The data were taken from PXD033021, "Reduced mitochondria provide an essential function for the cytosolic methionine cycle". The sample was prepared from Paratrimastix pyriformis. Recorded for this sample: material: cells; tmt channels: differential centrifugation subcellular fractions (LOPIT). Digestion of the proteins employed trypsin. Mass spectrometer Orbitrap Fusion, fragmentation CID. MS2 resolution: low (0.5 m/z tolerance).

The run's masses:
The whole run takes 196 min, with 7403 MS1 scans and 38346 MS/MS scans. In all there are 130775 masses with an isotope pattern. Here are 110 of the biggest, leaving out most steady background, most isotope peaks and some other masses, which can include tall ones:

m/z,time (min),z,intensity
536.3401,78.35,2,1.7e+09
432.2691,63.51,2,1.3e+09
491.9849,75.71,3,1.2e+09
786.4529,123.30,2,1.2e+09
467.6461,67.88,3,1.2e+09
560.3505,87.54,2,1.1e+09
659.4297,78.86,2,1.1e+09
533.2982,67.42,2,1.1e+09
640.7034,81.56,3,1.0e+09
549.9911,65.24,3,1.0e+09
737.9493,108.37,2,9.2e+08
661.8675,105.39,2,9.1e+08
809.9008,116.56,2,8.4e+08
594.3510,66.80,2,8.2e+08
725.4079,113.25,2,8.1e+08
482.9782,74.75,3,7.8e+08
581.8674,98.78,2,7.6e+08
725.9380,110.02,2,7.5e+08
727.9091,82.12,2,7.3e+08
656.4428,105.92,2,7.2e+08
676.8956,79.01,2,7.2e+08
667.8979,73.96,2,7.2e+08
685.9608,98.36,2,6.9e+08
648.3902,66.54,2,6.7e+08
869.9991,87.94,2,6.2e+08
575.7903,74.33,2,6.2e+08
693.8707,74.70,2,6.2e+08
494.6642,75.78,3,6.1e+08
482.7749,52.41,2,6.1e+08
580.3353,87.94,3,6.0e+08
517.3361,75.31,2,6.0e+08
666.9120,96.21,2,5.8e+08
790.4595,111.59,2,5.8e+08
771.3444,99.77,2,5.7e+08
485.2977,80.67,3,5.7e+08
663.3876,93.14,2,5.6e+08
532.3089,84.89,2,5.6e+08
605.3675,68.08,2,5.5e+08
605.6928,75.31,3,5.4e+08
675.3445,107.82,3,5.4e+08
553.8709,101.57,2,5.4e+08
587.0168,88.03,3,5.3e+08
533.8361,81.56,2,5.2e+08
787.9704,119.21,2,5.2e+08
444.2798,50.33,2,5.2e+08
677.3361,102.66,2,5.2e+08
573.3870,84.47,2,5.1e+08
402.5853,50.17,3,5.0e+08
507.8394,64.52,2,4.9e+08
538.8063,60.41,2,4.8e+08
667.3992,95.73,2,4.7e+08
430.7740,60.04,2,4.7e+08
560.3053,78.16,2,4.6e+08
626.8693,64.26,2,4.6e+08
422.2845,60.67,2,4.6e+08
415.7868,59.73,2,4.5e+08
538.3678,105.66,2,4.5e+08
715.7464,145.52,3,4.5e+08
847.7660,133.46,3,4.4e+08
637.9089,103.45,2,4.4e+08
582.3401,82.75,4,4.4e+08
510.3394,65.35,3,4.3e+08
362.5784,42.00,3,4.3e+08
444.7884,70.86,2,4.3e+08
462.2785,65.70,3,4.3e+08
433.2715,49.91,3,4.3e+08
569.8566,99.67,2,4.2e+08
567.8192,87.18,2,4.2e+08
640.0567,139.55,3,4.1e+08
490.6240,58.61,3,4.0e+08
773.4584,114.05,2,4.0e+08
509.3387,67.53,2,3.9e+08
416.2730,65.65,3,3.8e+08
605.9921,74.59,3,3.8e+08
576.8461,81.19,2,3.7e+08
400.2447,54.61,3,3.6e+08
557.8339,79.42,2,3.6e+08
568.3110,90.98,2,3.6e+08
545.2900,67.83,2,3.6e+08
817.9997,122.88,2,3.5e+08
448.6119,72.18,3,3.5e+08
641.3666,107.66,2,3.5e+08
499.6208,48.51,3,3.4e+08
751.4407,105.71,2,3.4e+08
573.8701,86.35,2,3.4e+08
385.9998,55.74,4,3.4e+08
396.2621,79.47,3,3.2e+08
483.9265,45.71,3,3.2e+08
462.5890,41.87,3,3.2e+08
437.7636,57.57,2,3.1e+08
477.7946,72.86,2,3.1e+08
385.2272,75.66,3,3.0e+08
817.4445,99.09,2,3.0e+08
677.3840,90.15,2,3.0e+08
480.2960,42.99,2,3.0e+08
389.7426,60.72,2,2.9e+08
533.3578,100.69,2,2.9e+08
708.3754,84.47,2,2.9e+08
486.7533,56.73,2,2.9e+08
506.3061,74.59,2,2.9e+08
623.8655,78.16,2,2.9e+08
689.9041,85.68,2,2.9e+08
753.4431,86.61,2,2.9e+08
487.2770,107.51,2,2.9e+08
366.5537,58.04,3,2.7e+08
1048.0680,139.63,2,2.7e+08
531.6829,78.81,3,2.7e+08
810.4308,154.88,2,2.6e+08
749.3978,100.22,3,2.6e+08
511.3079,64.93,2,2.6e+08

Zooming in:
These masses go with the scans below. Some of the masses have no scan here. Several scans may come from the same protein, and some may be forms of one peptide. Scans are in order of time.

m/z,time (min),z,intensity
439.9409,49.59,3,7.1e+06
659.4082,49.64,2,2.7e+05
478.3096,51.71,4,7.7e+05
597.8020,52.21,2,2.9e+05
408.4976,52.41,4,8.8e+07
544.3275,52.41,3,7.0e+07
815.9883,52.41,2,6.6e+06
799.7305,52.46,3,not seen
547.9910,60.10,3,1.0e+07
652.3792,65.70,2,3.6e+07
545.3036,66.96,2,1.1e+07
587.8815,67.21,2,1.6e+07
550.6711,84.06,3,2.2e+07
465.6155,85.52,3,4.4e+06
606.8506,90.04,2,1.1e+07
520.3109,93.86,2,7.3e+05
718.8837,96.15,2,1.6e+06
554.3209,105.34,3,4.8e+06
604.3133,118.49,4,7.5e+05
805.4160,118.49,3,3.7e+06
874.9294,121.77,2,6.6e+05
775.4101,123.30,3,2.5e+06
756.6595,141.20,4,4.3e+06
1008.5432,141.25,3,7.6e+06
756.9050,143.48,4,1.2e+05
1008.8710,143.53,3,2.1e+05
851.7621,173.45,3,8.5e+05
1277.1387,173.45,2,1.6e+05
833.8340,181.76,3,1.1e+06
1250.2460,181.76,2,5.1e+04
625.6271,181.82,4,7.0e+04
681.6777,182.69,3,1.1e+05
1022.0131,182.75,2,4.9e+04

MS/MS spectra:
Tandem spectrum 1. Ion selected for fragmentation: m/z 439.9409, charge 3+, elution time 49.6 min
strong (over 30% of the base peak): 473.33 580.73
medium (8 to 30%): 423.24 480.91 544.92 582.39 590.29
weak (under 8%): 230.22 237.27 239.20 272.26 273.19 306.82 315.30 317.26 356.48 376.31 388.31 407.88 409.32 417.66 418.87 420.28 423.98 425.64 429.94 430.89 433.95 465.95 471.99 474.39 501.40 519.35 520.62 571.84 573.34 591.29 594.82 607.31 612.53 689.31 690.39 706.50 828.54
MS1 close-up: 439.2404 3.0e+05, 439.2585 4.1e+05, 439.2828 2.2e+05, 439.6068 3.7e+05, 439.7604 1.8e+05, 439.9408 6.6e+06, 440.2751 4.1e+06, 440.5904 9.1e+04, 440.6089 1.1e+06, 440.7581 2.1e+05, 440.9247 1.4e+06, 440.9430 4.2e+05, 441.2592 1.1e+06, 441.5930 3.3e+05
Rank 1: [TMT6plex]-SAMAVRPK[TMT6plex], near certain, 99%
Peaks accounted for:
y2 2+: 237.27
y1: 376.31
b2: 388.31
b6 2+: 423.24
b7 2+: 471.99
y2: 473.33
y2 iso1: 474.39
b3: 519.35
b4: 590.29
b4 iso1: 591.29
b5: 689.31
b5 iso1: 690.39

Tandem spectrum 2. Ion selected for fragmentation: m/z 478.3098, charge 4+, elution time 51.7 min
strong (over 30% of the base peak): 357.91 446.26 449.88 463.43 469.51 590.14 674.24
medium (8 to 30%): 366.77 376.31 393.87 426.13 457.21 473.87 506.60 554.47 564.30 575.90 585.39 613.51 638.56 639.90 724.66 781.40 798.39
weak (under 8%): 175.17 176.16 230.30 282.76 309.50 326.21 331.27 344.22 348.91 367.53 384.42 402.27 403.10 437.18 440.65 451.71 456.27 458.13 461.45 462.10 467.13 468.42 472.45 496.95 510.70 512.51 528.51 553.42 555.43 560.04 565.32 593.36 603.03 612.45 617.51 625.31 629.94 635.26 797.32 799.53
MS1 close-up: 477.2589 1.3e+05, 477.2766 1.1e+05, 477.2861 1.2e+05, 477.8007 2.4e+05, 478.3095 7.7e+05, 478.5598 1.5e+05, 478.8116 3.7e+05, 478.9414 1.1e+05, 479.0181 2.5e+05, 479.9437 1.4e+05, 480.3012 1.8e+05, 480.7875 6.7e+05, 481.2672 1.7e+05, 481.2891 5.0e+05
Rank 1: [TMT6plex]-K[TMT6plex]RPPVAAPATSK[TMT6plex], near certain, 99%
Peaks accounted for:
y5 2+: 366.77
y1: 376.31
y6 2+: 402.27
b8 3+: 426.13
y2-NH3: 446.26
b9 3+: 449.88
y2: 463.43
b4 2+: 469.51
prec-H2O 4+: 473.87
b6 2+: 554.47
y3: 564.30
y3 iso1: 565.32
b7 2+: 590.14
b8 2+: 638.56
b9 2+: 674.24
b10 2+: 724.66

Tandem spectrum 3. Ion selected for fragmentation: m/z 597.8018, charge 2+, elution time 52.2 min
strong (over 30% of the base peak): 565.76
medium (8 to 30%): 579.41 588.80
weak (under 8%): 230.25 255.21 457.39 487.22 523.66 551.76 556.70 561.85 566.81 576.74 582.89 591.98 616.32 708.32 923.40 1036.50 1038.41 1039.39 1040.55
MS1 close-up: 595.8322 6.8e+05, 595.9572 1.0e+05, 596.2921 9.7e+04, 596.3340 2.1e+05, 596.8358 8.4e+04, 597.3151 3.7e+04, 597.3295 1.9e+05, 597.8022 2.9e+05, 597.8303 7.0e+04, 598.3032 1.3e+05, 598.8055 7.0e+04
Rank 1: [TMT6plex]-SFDEAGSPR, very likely, 90%
Peaks accounted for:
y5: 487.22
b3: 579.41
prec-H2O 2+: 588.80
y6: 616.32
b4: 708.32
b7: 923.40

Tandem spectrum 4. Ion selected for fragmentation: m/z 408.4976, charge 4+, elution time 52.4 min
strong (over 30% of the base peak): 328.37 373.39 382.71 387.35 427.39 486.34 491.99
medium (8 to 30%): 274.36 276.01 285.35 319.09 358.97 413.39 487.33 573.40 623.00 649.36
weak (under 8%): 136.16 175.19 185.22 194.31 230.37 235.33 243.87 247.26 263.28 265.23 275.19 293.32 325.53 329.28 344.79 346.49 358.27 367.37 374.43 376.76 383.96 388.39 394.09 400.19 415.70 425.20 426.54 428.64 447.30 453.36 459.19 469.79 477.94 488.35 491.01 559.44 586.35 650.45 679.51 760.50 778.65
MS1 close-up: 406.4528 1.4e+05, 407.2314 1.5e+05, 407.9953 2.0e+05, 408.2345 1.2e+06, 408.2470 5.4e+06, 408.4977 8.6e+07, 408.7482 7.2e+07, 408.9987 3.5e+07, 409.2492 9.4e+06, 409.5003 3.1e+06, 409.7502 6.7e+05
Rank 1: [TMT6plex]-EK[TMT6plex]HEYVLVR, near certain, 99%
Peaks accounted for:
Imm-Y: 136.16
y1: 175.19
y4 2+: 243.87
y2: 274.36
y5 2+: 325.53
b4 3+: 328.37
b2 2+: 358.97
b5 3+: 382.71
y3: 387.35
y3 iso1: 388.39
b3 2+: 427.39
y4: 486.34
y4 iso1: 487.33
b4 2+: 491.99
b5 2+: 573.40
b6 2+: 623.00
y5: 649.36
y5 iso1: 650.45
b7 2+: 679.51
y6: 778.65

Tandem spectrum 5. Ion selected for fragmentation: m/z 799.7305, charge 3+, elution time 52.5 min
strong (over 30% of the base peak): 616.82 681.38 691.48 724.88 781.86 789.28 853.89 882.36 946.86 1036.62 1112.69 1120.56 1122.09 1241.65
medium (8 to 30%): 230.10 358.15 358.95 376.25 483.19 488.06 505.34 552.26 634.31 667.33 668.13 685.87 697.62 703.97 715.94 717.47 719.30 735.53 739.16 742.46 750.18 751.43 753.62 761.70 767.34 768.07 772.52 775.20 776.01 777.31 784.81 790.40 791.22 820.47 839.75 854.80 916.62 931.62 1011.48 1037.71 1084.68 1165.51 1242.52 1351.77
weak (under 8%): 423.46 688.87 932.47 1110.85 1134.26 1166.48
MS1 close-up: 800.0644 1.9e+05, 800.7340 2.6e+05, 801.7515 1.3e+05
Rank 1: [TMT6plex]-K[TMT6plex]EEEEEESEEGEEK[TMT6plex], near certain, 99%
Peaks accounted for:
b2 2+: 358.95
y1: 376.25
b3 2+: 423.46
b4 2+: 488.06
y2: 505.34
b5 2+: 552.26
b6 2+: 616.82
y3: 634.31
b7 2+: 681.38
y4: 691.48
b8-H2O 2+: 715.94
b8 2+: 724.88
y11 2+: 777.31
b9 2+: 789.28
y5: 820.47
b10 2+: 853.89
b11 2+: 882.36
b12 2+: 946.86
b13 2+: 1011.48
y7: 1036.62
y7 iso1: 1037.71
y8: 1165.51
y8 iso1: 1166.48

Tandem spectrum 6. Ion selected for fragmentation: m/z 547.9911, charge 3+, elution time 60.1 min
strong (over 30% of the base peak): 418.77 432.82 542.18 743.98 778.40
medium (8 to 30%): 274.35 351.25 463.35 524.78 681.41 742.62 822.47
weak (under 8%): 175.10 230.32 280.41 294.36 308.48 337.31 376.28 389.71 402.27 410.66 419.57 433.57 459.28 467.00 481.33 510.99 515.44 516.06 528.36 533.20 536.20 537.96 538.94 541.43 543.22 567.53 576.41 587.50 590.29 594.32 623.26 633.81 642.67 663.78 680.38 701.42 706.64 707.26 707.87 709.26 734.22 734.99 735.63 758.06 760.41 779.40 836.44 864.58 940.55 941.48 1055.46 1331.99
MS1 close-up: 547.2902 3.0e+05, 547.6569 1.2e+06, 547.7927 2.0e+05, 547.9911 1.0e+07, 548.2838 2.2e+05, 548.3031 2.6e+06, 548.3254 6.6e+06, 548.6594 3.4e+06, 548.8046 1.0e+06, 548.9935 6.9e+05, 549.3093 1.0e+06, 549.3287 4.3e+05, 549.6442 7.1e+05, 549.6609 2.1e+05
Rank 1: [TMT6plex]-K[TMT6plex]NYPSMSK[TMT6plex], near certain, 99%
Peaks accounted for:
b1 2+: 294.36
b2 2+: 351.25
y1: 376.28
y5 2+: 389.71
b3 2+: 432.82
y2: 463.35
b4 2+: 481.33
b5 2+: 524.78
prec-H2O 3+: 542.18
y3-H2O: 576.41
b1: 587.50
b6 2+: 590.29
y3: 594.32
b7 2+: 633.81
y4: 681.41
b2: 701.42
y5: 778.40
y5 iso1: 779.40
a3: 836.44
b3: 864.58
y6: 941.48

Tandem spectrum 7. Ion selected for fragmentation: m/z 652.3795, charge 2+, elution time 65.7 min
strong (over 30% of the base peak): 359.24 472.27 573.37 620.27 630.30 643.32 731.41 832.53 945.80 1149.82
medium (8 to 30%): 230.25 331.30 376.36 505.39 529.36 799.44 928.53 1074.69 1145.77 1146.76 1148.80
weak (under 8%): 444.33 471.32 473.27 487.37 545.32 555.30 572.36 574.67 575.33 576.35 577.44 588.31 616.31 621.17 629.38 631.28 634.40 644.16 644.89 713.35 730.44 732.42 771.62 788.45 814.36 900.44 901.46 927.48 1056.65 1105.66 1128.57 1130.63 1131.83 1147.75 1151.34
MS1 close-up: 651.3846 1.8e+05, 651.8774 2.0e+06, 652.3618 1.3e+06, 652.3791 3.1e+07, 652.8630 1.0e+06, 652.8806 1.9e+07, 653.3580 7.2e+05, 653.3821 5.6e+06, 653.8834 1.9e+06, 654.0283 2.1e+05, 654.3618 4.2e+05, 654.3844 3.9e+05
Rank 1: [TMT6plex]-ELTPEEK[TMT6plex], near certain, 99%
Peaks accounted for:
a1: 331.30
b1: 359.24
y1: 376.36
a2: 444.33
b2: 472.27
y2: 505.39
a3: 545.32
b3-H2O: 555.30
b3: 573.37
y3: 634.40
prec-H2O 2+: 643.32
y4: 731.41
y4 iso1: 732.42
b5: 799.44
y5: 832.53
b6: 928.53
y6: 945.80

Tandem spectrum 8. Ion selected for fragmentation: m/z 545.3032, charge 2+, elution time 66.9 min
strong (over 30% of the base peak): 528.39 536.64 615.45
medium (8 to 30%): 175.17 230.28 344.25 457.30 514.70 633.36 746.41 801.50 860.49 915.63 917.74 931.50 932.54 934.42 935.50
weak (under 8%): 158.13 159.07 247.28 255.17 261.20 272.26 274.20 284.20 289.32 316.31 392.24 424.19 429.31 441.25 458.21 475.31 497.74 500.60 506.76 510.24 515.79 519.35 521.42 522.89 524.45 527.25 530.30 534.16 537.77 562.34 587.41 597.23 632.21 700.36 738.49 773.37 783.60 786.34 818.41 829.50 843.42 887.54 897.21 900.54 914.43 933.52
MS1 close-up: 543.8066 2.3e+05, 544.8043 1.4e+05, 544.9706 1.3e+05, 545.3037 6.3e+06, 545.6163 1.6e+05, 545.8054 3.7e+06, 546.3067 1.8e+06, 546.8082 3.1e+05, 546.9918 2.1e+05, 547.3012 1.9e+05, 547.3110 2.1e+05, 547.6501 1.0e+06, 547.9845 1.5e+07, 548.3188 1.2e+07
Rank 1: [TMT6plex]-NLASWNR, near certain, 99%
Peaks accounted for:
Imm-W: 159.07
y1: 175.17
y2-NH3: 272.26
a1: 316.31
b1: 344.25
a2: 429.31
b2: 457.30
y3: 475.31
b3: 528.39
prec-H2O 2+: 536.64
y4: 562.34
b4: 615.45
y5: 633.36
y6: 746.41
b5-H2O: 783.60
b5: 801.50
a6: 887.54
b6: 915.63

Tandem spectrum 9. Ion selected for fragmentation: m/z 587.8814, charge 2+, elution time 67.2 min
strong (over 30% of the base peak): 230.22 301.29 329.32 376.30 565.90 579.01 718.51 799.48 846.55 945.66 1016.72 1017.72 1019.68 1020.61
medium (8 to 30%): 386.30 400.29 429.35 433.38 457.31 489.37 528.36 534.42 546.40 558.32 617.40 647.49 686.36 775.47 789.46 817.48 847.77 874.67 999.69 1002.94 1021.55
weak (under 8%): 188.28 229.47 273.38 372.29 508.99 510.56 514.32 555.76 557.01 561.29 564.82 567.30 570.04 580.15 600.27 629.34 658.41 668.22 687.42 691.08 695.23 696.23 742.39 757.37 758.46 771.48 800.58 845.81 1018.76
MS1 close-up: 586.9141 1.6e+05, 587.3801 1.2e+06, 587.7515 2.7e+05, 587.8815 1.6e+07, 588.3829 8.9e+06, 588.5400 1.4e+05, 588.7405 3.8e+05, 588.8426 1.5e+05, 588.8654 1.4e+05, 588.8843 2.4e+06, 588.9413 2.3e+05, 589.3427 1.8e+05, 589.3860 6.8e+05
Rank 1: [TMT6plex]-VGATQLK[TMT6plex], near certain, 99%
Peaks accounted for:
a1: 301.29
b1: 329.32
y1: 376.30
b2: 386.30
a3: 429.35
b3: 457.31
y2: 489.37
b4: 558.32
prec-H2O 2+: 579.01
y3: 617.40
a5: 658.41
b5: 686.36
b5 iso1: 687.42
y4: 718.51
y5: 789.46
b6: 799.48
b6 iso1: 800.58
y6: 846.55

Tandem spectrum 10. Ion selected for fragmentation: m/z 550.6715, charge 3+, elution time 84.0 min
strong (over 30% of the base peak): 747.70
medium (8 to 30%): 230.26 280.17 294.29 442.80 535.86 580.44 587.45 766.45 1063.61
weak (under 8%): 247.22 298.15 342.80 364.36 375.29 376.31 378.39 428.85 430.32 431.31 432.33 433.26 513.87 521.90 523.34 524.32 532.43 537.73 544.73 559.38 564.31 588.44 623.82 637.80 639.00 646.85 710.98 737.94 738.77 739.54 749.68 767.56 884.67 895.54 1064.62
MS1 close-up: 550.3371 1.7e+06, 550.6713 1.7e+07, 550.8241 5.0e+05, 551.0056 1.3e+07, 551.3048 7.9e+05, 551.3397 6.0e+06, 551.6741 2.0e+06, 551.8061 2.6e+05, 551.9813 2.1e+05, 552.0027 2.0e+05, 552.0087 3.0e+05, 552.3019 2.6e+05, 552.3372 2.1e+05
Rank 1: [TMT6plex]-K[TMT6plex]PAEWGFK[TMT6plex], near certain, 99%
Peaks accounted for:
b1 2+: 294.29
y1: 376.31
b3 2+: 378.39
b4 2+: 442.80
y2: 523.34
y2 iso1: 524.32
y7 2+: 532.43
b5 2+: 535.86
prec-H2O 3+: 544.73
b6 2+: 564.31
y3: 580.44
b1: 587.45
b1 iso1: 588.44
b7 2+: 637.80
y4: 766.45
y4 iso1: 767.56
b4: 884.67
y5: 895.54
y7: 1063.61
y7 iso1: 1064.62

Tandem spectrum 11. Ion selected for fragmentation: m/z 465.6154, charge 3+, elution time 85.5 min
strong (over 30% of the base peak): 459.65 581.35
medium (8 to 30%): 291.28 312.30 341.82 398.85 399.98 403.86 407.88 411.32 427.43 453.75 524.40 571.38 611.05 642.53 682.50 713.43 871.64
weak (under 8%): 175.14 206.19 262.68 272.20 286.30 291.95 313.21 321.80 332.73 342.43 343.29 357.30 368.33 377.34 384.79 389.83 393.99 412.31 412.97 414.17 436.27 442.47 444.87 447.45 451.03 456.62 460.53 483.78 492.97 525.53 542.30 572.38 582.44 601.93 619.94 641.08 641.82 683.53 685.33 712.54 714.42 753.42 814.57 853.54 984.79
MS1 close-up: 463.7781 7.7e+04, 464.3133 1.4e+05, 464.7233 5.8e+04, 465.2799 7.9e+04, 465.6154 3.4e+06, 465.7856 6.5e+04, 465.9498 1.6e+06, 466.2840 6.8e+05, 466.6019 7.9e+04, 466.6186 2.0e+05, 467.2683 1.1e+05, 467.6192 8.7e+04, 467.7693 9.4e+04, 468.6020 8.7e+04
Rank 1: [TMT6plex]-IVEAATGLVHR, near certain, 99%
Peaks accounted for:
y1: 175.14
y5 2+: 291.28
y2: 312.30
y6 2+: 341.82
b1: 343.29
b5 2+: 357.30
y7-H2O 2+: 368.33
y7 2+: 377.34
b6-H2O 2+: 398.85
y8-H2O 2+: 403.86
b6 2+: 407.88
y3: 411.32
y3 iso1: 412.31
y8 2+: 412.97
b7-H2O 2+: 427.43
b7 2+: 436.27
b2: 442.47
prec-H2O 3+: 459.65
b8 2+: 492.97
y4: 524.40
y4 iso1: 525.53
b3: 571.38
b3 iso1: 572.38
y5: 581.35
y5 iso1: 582.44
b10 2+: 611.05
b4: 642.53
y6: 682.50
y6 iso1: 683.53
b5: 713.43
b5 iso1: 714.42
y7: 753.42
b6: 814.57
b7: 871.64
b8: 984.79

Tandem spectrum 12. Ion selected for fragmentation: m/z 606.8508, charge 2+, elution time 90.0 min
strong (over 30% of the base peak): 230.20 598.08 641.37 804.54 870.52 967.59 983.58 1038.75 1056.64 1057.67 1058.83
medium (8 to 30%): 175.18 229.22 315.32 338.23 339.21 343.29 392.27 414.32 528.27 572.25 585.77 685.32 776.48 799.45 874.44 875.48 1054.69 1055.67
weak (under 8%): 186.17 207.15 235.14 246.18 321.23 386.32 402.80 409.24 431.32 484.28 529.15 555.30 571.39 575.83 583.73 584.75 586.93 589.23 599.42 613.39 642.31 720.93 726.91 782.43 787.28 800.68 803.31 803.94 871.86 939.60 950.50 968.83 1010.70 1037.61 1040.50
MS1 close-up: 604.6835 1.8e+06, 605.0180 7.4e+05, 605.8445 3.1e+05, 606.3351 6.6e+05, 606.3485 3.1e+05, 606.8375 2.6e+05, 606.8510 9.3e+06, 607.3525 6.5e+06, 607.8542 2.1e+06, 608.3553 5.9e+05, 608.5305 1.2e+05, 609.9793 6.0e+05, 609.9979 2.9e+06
Rank 1: [TMT6plex]-LANLYYAR, near certain, 99%
Peaks accounted for:
y1: 175.18
y2-NH3: 229.22
y2: 246.18
a1: 315.32
b1: 343.29
a2: 386.32
y3-NH3: 392.27
y3: 409.24
b2: 414.32
b3: 528.27
b3 iso1: 529.15
y4-NH3: 555.30
y4: 572.25
prec-H2O 2+: 598.08
b4: 641.37
b4 iso1: 642.31
y5: 685.32
a5: 776.48
y6-NH3: 782.43
y6: 799.45
b5: 804.54
y7: 870.52
a6: 939.60
b6-NH3: 950.50
b6: 967.59
a7: 1010.70
b7: 1038.75

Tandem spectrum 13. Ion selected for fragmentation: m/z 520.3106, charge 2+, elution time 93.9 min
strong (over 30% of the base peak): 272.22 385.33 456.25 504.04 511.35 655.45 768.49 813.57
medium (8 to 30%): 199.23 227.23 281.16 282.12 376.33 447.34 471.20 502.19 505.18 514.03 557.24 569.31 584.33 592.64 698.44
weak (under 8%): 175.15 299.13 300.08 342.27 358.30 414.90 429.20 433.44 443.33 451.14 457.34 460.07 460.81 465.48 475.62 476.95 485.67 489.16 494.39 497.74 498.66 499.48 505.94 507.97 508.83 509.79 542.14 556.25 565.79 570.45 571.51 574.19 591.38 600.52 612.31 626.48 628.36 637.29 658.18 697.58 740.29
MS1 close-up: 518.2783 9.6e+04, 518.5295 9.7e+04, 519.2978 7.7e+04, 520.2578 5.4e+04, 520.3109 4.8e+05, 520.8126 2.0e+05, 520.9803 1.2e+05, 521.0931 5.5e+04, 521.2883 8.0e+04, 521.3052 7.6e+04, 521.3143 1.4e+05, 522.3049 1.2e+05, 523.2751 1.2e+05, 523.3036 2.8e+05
Rank 1: LIDELAIPR, near certain, 99%
Peaks accounted for:
y1: 175.15
a2: 199.23
b2: 227.23
y2: 272.22
b3: 342.27
y3: 385.33
a4: 443.33
y4: 456.25
y4 iso1: 457.34
b4: 471.20
prec-H2O 2+: 511.35
y5: 569.31
y5 iso1: 570.45
b5: 584.33
b6: 655.45
y6: 698.44
b7: 768.49
y7: 813.57

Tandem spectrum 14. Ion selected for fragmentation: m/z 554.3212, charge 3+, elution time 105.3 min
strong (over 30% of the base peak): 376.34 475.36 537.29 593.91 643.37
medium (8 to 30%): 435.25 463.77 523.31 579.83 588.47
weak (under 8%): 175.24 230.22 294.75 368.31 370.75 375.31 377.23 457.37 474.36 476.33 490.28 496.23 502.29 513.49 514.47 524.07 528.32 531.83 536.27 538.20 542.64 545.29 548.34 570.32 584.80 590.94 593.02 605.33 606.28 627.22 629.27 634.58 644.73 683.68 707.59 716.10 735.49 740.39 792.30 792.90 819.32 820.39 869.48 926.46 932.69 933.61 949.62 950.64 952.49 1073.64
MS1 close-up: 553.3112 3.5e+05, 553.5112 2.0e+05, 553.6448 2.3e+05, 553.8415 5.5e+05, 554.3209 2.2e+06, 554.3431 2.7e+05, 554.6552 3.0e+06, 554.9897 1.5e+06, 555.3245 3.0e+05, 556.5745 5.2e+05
Rank 1: [TMT6plex]-HEMLEGFLVK[TMT6plex], near certain, 99%
Peaks accounted for:
y1: 376.34
y1 iso1: 377.23
b5 2+: 435.25
b6 2+: 463.77
y2: 475.36
y2 iso1: 476.33
b7 2+: 537.29
y3: 588.47
b8 2+: 593.91
b3: 627.22
b9 2+: 643.37
y4: 735.49
b5: 869.48
b6: 926.46
b7: 1073.64

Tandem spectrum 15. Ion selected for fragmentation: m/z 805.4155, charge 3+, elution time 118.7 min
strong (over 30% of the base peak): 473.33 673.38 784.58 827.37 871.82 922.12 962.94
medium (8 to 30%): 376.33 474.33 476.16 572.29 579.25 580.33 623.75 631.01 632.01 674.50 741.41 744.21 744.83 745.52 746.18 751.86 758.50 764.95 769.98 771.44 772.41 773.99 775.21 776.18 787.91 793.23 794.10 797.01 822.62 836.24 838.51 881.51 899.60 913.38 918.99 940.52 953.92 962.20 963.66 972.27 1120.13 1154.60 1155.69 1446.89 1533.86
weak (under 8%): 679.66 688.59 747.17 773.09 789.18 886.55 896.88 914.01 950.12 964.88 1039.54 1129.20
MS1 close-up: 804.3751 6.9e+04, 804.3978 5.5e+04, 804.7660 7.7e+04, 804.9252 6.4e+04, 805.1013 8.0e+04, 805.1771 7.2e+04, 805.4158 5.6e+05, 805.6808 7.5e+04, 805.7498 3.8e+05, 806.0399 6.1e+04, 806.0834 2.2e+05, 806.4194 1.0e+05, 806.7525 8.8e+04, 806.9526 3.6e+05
Rank 1: [TMT6plex]-SFDVDFVDYESHATVPK[TMT6plex], near certain, 99%
Peaks accounted for:
y1: 376.33
y2: 473.33
y2 iso1: 474.33
y3: 572.29
b3: 579.25
y9 2+: 631.01
y4: 673.38
y4 iso1: 674.50
y10 2+: 688.59
y5: 744.21
b11-H2O 2+: 758.50
b5: 793.23
b5 iso1: 794.10
b12 2+: 836.24
b13 2+: 871.82
y6: 881.51
b14 2+: 922.12
b6: 940.52
b15-H2O 2+ or b15-NH3 2+: 962.94
b7: 1039.54
b8: 1154.60
b8 iso1: 1155.69

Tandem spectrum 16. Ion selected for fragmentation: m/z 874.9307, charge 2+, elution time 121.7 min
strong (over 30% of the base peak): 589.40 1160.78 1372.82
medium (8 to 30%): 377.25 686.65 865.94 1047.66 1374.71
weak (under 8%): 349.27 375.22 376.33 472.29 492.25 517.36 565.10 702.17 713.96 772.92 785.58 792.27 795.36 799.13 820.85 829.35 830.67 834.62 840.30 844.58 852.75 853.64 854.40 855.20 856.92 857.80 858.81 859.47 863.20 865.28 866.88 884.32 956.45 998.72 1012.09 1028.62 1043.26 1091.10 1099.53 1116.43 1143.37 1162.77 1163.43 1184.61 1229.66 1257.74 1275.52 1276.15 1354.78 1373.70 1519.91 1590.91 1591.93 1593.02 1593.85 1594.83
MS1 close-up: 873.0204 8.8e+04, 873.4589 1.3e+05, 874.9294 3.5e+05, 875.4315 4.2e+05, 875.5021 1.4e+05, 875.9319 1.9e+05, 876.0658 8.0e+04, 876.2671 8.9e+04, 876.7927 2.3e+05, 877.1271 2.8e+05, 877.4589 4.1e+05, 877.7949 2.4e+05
Rank 1: [TMT6plex]-FPN[Deamidated]LYYAC[Carbamidomethyl]DVTR, near certain, 99%
Peaks accounted for:
a1: 349.27
y3: 375.22
y3 iso1: 376.33
b1: 377.25
y4-H2O: 472.29
b3: 589.40
y11 2+: 686.65
prec-H2O 2+: 865.94
b6: 1028.62
y8: 1047.66
b7: 1099.53
y9: 1160.78
y10-H2O: 1257.74
y10: 1275.52
y11-H2O: 1354.78
y11: 1372.82
y11 iso1: 1373.70
b9: 1374.71

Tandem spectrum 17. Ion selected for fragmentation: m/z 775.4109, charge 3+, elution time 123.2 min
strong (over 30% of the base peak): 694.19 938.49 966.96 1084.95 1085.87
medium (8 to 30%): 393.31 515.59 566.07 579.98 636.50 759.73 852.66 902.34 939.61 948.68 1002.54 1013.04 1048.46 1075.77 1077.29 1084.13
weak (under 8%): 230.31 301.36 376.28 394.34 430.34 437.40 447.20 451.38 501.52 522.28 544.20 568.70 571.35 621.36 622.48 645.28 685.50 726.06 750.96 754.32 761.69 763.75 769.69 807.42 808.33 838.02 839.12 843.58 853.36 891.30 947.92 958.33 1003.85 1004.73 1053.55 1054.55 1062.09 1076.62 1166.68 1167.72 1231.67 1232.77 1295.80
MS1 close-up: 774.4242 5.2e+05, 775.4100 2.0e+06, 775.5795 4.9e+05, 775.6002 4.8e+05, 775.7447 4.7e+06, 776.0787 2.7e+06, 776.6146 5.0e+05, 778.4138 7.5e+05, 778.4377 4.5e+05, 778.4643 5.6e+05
Rank 1: [TMT6plex]-AENK[TMT6plex]QELDMWVEAFR, near certain, 99%
Peaks accounted for:
b1: 301.36
y3-NH3: 376.28
y3: 393.31
y3 iso1: 394.34
b2: 430.34
b4 2+: 451.38
b5 2+: 515.59
y4: 522.28
b3: 544.20
b6 2+: 579.98
y5: 621.36
b7 2+: 636.50
b8 2+: 694.19
b9 2+: 759.73
y6: 807.42
y6 iso1: 808.33
b10 2+: 852.66
y12 2+: 891.30
b11 2+: 902.34
y7: 938.49
y13 2+: 947.92
b12 2+: 966.96
y8: 1053.55
b14 2+: 1075.77
y9: 1166.68
y10: 1295.80

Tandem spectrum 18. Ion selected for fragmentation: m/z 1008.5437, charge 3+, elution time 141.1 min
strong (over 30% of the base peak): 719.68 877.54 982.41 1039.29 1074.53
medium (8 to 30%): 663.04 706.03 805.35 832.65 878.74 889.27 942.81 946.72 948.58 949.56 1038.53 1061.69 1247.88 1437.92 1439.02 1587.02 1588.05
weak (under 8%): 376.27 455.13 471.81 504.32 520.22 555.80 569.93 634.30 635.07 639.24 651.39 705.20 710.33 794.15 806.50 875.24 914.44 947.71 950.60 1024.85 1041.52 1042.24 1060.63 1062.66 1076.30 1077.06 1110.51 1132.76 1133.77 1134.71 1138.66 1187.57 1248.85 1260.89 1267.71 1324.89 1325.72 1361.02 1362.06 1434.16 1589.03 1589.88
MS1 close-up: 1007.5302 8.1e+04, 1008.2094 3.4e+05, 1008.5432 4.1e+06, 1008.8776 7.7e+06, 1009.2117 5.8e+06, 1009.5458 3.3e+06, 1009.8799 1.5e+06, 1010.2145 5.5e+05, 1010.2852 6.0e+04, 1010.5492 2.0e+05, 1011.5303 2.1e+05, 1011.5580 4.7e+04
Rank 1: [TMT6plex]-EFEAVHPVEGLPEIDALAPEFQK[TMT6plex], near certain, 99%
Peaks accounted for:
b6 2+: 471.81
b8 2+: 569.93
y3: 651.39
b10 2+: 663.04
b11 2+: 719.68
y12 2+: 794.15
b5: 805.35
b5 iso1: 806.50
b13 2+: 832.65
y5: 877.54
y5 iso1: 878.74
b14 2+: 889.27
b15 2+: 946.72
y6: 948.58
y6 iso1: 949.56
b16 2+: 982.41
b17 2+: 1038.53
y7: 1061.69
y7 iso1: 1062.66
b18 2+: 1074.53
y8: 1132.76
y8 iso1: 1133.77
y9: 1247.88
y9 iso1: 1248.85
y10: 1361.02
y10 iso1: 1362.06
b11: 1437.92
b11 iso1: 1439.02
y12: 1587.02
y12 iso1: 1588.05

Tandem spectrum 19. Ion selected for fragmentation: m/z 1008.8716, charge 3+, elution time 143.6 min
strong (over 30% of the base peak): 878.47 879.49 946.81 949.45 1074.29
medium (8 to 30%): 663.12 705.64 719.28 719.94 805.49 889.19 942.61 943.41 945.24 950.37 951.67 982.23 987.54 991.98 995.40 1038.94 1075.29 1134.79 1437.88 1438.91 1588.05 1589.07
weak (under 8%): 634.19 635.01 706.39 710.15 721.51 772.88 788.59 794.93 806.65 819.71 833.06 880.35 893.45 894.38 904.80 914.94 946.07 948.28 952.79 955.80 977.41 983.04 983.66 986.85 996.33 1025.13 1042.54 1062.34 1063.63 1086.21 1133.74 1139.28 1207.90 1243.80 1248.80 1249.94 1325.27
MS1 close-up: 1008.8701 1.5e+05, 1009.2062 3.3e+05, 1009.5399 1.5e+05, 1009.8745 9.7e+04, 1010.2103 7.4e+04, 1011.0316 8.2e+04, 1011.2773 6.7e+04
Compared with scan 18, the neutral mass is about 0.98 Da heavier. The peaks in common include scan 18's b10 2+, b11, b11 2+, b14 2+, b15 2+, b16 2+, b17 2+ and b18 2+.
Rank 1: [TMT6plex]-EFEAVHPVEGLPEIDALAPEFQ[Deamidated]K[TMT6plex], very likely, 95%
Peaks accounted for:
b10 2+: 663.12
b11 2+: 719.28
b5: 805.49
b5 iso1: 806.65
y5: 878.47
y5 iso1: 879.49
b14 2+: 889.19
b6: 942.61
b6 iso1: 943.41
b15 2+: 946.81
y6: 949.45
y6 iso1: 950.37
b16 2+: 982.23
b17 2+: 1038.94
b18 2+: 1074.29
y8: 1133.74
y9: 1248.80
y9 iso1: 1249.94
b11: 1437.88
b11 iso1: 1438.91
y12: 1588.05

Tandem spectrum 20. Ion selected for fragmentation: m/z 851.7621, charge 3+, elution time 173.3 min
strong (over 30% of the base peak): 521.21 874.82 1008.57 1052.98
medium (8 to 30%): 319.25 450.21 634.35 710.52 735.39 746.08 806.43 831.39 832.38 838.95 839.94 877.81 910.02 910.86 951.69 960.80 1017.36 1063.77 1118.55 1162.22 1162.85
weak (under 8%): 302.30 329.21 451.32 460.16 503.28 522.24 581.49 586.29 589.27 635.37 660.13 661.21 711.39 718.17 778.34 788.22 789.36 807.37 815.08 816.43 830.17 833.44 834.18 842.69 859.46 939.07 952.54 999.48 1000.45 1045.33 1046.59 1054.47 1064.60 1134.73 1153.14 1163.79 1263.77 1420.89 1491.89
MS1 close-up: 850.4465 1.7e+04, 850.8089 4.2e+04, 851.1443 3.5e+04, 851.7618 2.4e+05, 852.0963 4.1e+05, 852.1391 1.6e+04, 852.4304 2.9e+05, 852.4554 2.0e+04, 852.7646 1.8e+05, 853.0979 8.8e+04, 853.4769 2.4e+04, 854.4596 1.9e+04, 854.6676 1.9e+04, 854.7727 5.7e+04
Rank 1: [TMT6plex]-LDEMLPAYQEAWAATIAMSGR, near certain, 99%
Peaks accounted for:
y3: 319.25
y4: 450.21
y4 iso1: 451.32
y5-H2O: 503.28
y5: 521.21
y5 iso1: 522.24
y6: 634.35
b10 2+: 710.52
y7: 735.39
b11 2+: 746.08
y8: 806.43
y8 iso1: 807.37
b5: 831.39
b5 iso1: 832.38
b12 2+: 838.95
y9-H2O: 859.46
b13 2+: 874.82
b15-H2O 2+: 951.69
b15 2+: 960.80
b7: 999.48
b7 iso1: 1000.45
b16 2+: 1017.36
b17 2+: 1052.98
y10: 1063.77
y10 iso1: 1064.60
b18 2+: 1118.55
b8: 1162.85
b8 iso1: 1163.79
y12: 1263.77

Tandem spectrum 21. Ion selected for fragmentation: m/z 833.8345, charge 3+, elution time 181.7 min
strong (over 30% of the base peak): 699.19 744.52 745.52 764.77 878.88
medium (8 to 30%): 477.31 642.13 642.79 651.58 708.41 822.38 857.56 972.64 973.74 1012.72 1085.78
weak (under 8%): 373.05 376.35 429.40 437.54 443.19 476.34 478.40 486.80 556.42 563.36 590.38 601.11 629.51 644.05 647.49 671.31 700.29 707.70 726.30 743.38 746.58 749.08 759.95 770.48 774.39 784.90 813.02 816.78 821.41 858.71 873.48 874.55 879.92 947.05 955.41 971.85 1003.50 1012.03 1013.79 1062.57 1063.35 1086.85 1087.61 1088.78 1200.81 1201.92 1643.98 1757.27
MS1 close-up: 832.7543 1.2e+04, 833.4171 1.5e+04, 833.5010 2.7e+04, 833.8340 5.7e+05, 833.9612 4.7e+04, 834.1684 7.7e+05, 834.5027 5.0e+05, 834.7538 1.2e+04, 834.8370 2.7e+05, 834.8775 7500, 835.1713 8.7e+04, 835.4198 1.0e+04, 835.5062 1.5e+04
Rank 1: [TMT6plex]-VFSPNVVDLTLIDLPGLTK[TMT6plex], near certain, 99%
Peaks accounted for:
y5 2+: 373.05
y1: 376.35
y6 2+: 429.40
b2: 476.34
y2: 477.31
y2 iso1: 478.40
b3: 563.36
y3: 590.38
b9 2+: 601.11
b10-H2O 2+ or b10-NH3 2+: 642.79
y4: 647.49
b10 2+: 651.58
b11-H2O 2+: 699.19
b11 2+: 708.41
y5: 744.52
y5 iso1: 745.52
y12 2+ or b12 2+: 764.77
b5: 774.39
b13-H2O 2+: 813.02
b13 2+: 822.38
y6: 857.56
y6 iso1: 858.71
b6: 873.48
b6 iso1: 874.55
b14 2+: 878.88
y7 or b7: 972.64
y17 2+: 1012.72
y8: 1085.78
y8 iso1: 1086.85
b9: 1200.81
b9 iso1: 1201.92

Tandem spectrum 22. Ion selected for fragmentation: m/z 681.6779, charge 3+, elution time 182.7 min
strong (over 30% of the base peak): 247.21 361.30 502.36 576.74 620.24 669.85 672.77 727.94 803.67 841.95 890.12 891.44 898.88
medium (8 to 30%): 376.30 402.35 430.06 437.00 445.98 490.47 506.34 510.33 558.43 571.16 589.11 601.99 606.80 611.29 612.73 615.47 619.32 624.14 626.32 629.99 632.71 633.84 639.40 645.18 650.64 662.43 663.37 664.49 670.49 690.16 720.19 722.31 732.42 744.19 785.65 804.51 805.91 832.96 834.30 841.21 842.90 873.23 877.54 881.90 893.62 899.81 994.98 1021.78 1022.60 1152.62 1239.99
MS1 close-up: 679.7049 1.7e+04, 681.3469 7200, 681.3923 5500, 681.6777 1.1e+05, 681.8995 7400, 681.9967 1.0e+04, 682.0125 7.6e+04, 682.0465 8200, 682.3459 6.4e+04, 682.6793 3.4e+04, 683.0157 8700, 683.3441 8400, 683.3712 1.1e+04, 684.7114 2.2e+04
Rank 1: [TMT6plex]-YLILASMMSQSDINPM, near certain, 99%
Peaks accounted for:
y2: 247.21
y3: 361.30
b2: 506.34
b8 2+: 576.74
b3: 619.32
b9 2+: 620.24
b11 2+: 727.94
b4: 732.42
b12 2+ or b5-H2O: 785.65
b5: 803.67
b13 2+: 841.95
b14-H2O 2+: 890.12
y8: 891.44
b14 2+: 898.88
b7: 1021.78
b8: 1152.62

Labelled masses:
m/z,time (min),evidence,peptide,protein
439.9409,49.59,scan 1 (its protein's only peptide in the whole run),[TMT6plex]-SAMAVRPK[TMT6plex],FAR-17a/AIG1-like protein (A0ABQ8UB86) (rests on one peptide)
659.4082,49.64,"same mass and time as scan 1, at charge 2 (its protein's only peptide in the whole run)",[TMT6plex]-SAMAVRPK[TMT6plex],FAR-17a/AIG1-like protein (A0ABQ8UB86) (rests on one peptide)
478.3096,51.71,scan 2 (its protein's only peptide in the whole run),[TMT6plex]-K[TMT6plex]RPPVAAPATSK[TMT6plex],DUF1761 domain-containing protein (A0ABQ8UUW3) (rests on one peptide)
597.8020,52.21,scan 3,[TMT6plex]-SFDEAGSPR,COP9 signalosome complex subunit 2 (A0ABQ8UHK6)
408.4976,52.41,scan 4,[TMT6plex]-EK[TMT6plex]HEYVLVR,Uncharacterized protein (A0ABQ8UFF5)
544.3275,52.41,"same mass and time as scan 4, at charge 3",[TMT6plex]-EK[TMT6plex]HEYVLVR,Uncharacterized protein (A0ABQ8UFF5)
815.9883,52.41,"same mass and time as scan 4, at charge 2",[TMT6plex]-EK[TMT6plex]HEYVLVR,Uncharacterized protein (A0ABQ8UFF5)
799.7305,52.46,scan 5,[TMT6plex]-K[TMT6plex]EEEEEESEEGEEK[TMT6plex],Uncharacterized protein (A0ABQ8UFF5)
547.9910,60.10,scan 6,[TMT6plex]-K[TMT6plex]NYPSMSK[TMT6plex],COP9 signalosome complex subunit 2 (A0ABQ8UHK6)
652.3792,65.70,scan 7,[TMT6plex]-ELTPEEK[TMT6plex],Uncharacterized protein (A0ABQ8UFF5)
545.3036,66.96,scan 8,[TMT6plex]-NLASWNR,25.3 kDa vesicle transport protein (A0ABQ8UT58)
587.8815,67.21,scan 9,[TMT6plex]-VGATQLK[TMT6plex],25.3 kDa vesicle transport protein (A0ABQ8UT58)
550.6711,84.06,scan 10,[TMT6plex]-K[TMT6plex]PAEWGFK[TMT6plex],COP9 signalosome complex subunit 2 (A0ABQ8UHK6)
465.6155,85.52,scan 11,[TMT6plex]-IVEAATGLVHR,dynamin GTPase (A0ABQ8UNK2)
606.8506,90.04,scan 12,[TMT6plex]-LANLYYAR,COP9 signalosome complex subunit 2 (A0ABQ8UHK6)
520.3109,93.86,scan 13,LIDELAIPR,Uncharacterized protein (A0ABQ8UFF5)
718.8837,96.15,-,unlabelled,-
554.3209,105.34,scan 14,[TMT6plex]-HEMLEGFLVK[TMT6plex],dynamin GTPase (A0ABQ8UNK2)
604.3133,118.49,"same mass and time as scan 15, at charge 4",[TMT6plex]-SFDVDFVDYESHATVPK[TMT6plex],Uncharacterized protein (A0ABQ8UFF5)
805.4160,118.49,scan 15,[TMT6plex]-SFDVDFVDYESHATVPK[TMT6plex],Uncharacterized protein (A0ABQ8UFF5)
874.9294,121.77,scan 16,[TMT6plex]-FPN[Deamidated]LYYAC[Carbamidomethyl]DVTR,Uncharacterized protein (A0ABQ8UFF5)
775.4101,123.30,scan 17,[TMT6plex]-AENK[TMT6plex]QELDMWVEAFR,dynamin GTPase (A0ABQ8UNK2)
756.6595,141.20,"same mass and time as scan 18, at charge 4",[TMT6plex]-EFEAVHPVEGLPEIDALAPEFQK[TMT6plex],Phosphoenolpyruvate synthase (A0ABQ8UQ76)
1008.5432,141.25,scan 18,[TMT6plex]-EFEAVHPVEGLPEIDALAPEFQK[TMT6plex],Phosphoenolpyruvate synthase (A0ABQ8UQ76)
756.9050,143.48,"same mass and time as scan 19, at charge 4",[TMT6plex]-EFEAVHPVEGLPEIDALAPEFQ[Deamidated]K[TMT6plex],Phosphoenolpyruvate synthase (A0ABQ8UQ76)
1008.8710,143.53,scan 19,[TMT6plex]-EFEAVHPVEGLPEIDALAPEFQ[Deamidated]K[TMT6plex],Phosphoenolpyruvate synthase (A0ABQ8UQ76)
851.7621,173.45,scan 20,[TMT6plex]-LDEMLPAYQEAWAATIAMSGR,Phosphoenolpyruvate synthase (A0ABQ8UQ76)
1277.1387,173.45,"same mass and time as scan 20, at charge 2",[TMT6plex]-LDEMLPAYQEAWAATIAMSGR,Phosphoenolpyruvate synthase (A0ABQ8UQ76)
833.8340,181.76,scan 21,[TMT6plex]-VFSPNVVDLTLIDLPGLTK[TMT6plex],dynamin GTPase (A0ABQ8UNK2)
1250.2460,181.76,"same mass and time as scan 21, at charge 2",[TMT6plex]-VFSPNVVDLTLIDLPGLTK[TMT6plex],dynamin GTPase (A0ABQ8UNK2)
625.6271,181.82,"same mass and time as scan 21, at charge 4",[TMT6plex]-VFSPNVVDLTLIDLPGLTK[TMT6plex],dynamin GTPase (A0ABQ8UNK2)
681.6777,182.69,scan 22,[TMT6plex]-YLILASMMSQSDINPM,COP9 signalosome complex subunit 2 (A0ABQ8UHK6)
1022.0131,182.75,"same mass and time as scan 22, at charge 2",[TMT6plex]-YLILASMMSQSDINPM,COP9 signalosome complex subunit 2 (A0ABQ8UHK6)

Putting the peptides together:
- Scans 3, 6, 10, 12 and 22: 5 peptides of COP9 signalosome complex subunit 2 (PAPYR_6561, A0ABQ8UHK6). These scans cover residues 218-225, 310-325, 419-427 and 434-449 of its 600 residues.
- Scans 4, 5, 7, 13, 15 and 16: 6 peptides of Uncharacterized protein (PAPYR_6373, A0ABQ8UFF5). These scans cover residues 128-141, 153-173, 180-196, 228-236 and 256-262 of its 273 residues.
- Scans 8 and 9: 2 peptides of 25.3 kDa vesicle transport protein (PAPYR_937, A0ABQ8UT58). These scans cover residues 180-193 of its 215 residues.
- Scans 11, 14, 17 and 21: 4 peptides of dynamin GTPase (PAPYR_3413, A0ABQ8UNK2). These scans cover residues 189-207, 557-567, 605-614 and 710-724 of its 834 residues.
- Scans 18, 19 and 20: 2 peptides of Phosphoenolpyruvate synthase (PAPYR_4455, A0ABQ8UQ76). These scans cover residues 104-126 and 1298-1318 of its 1791 residues.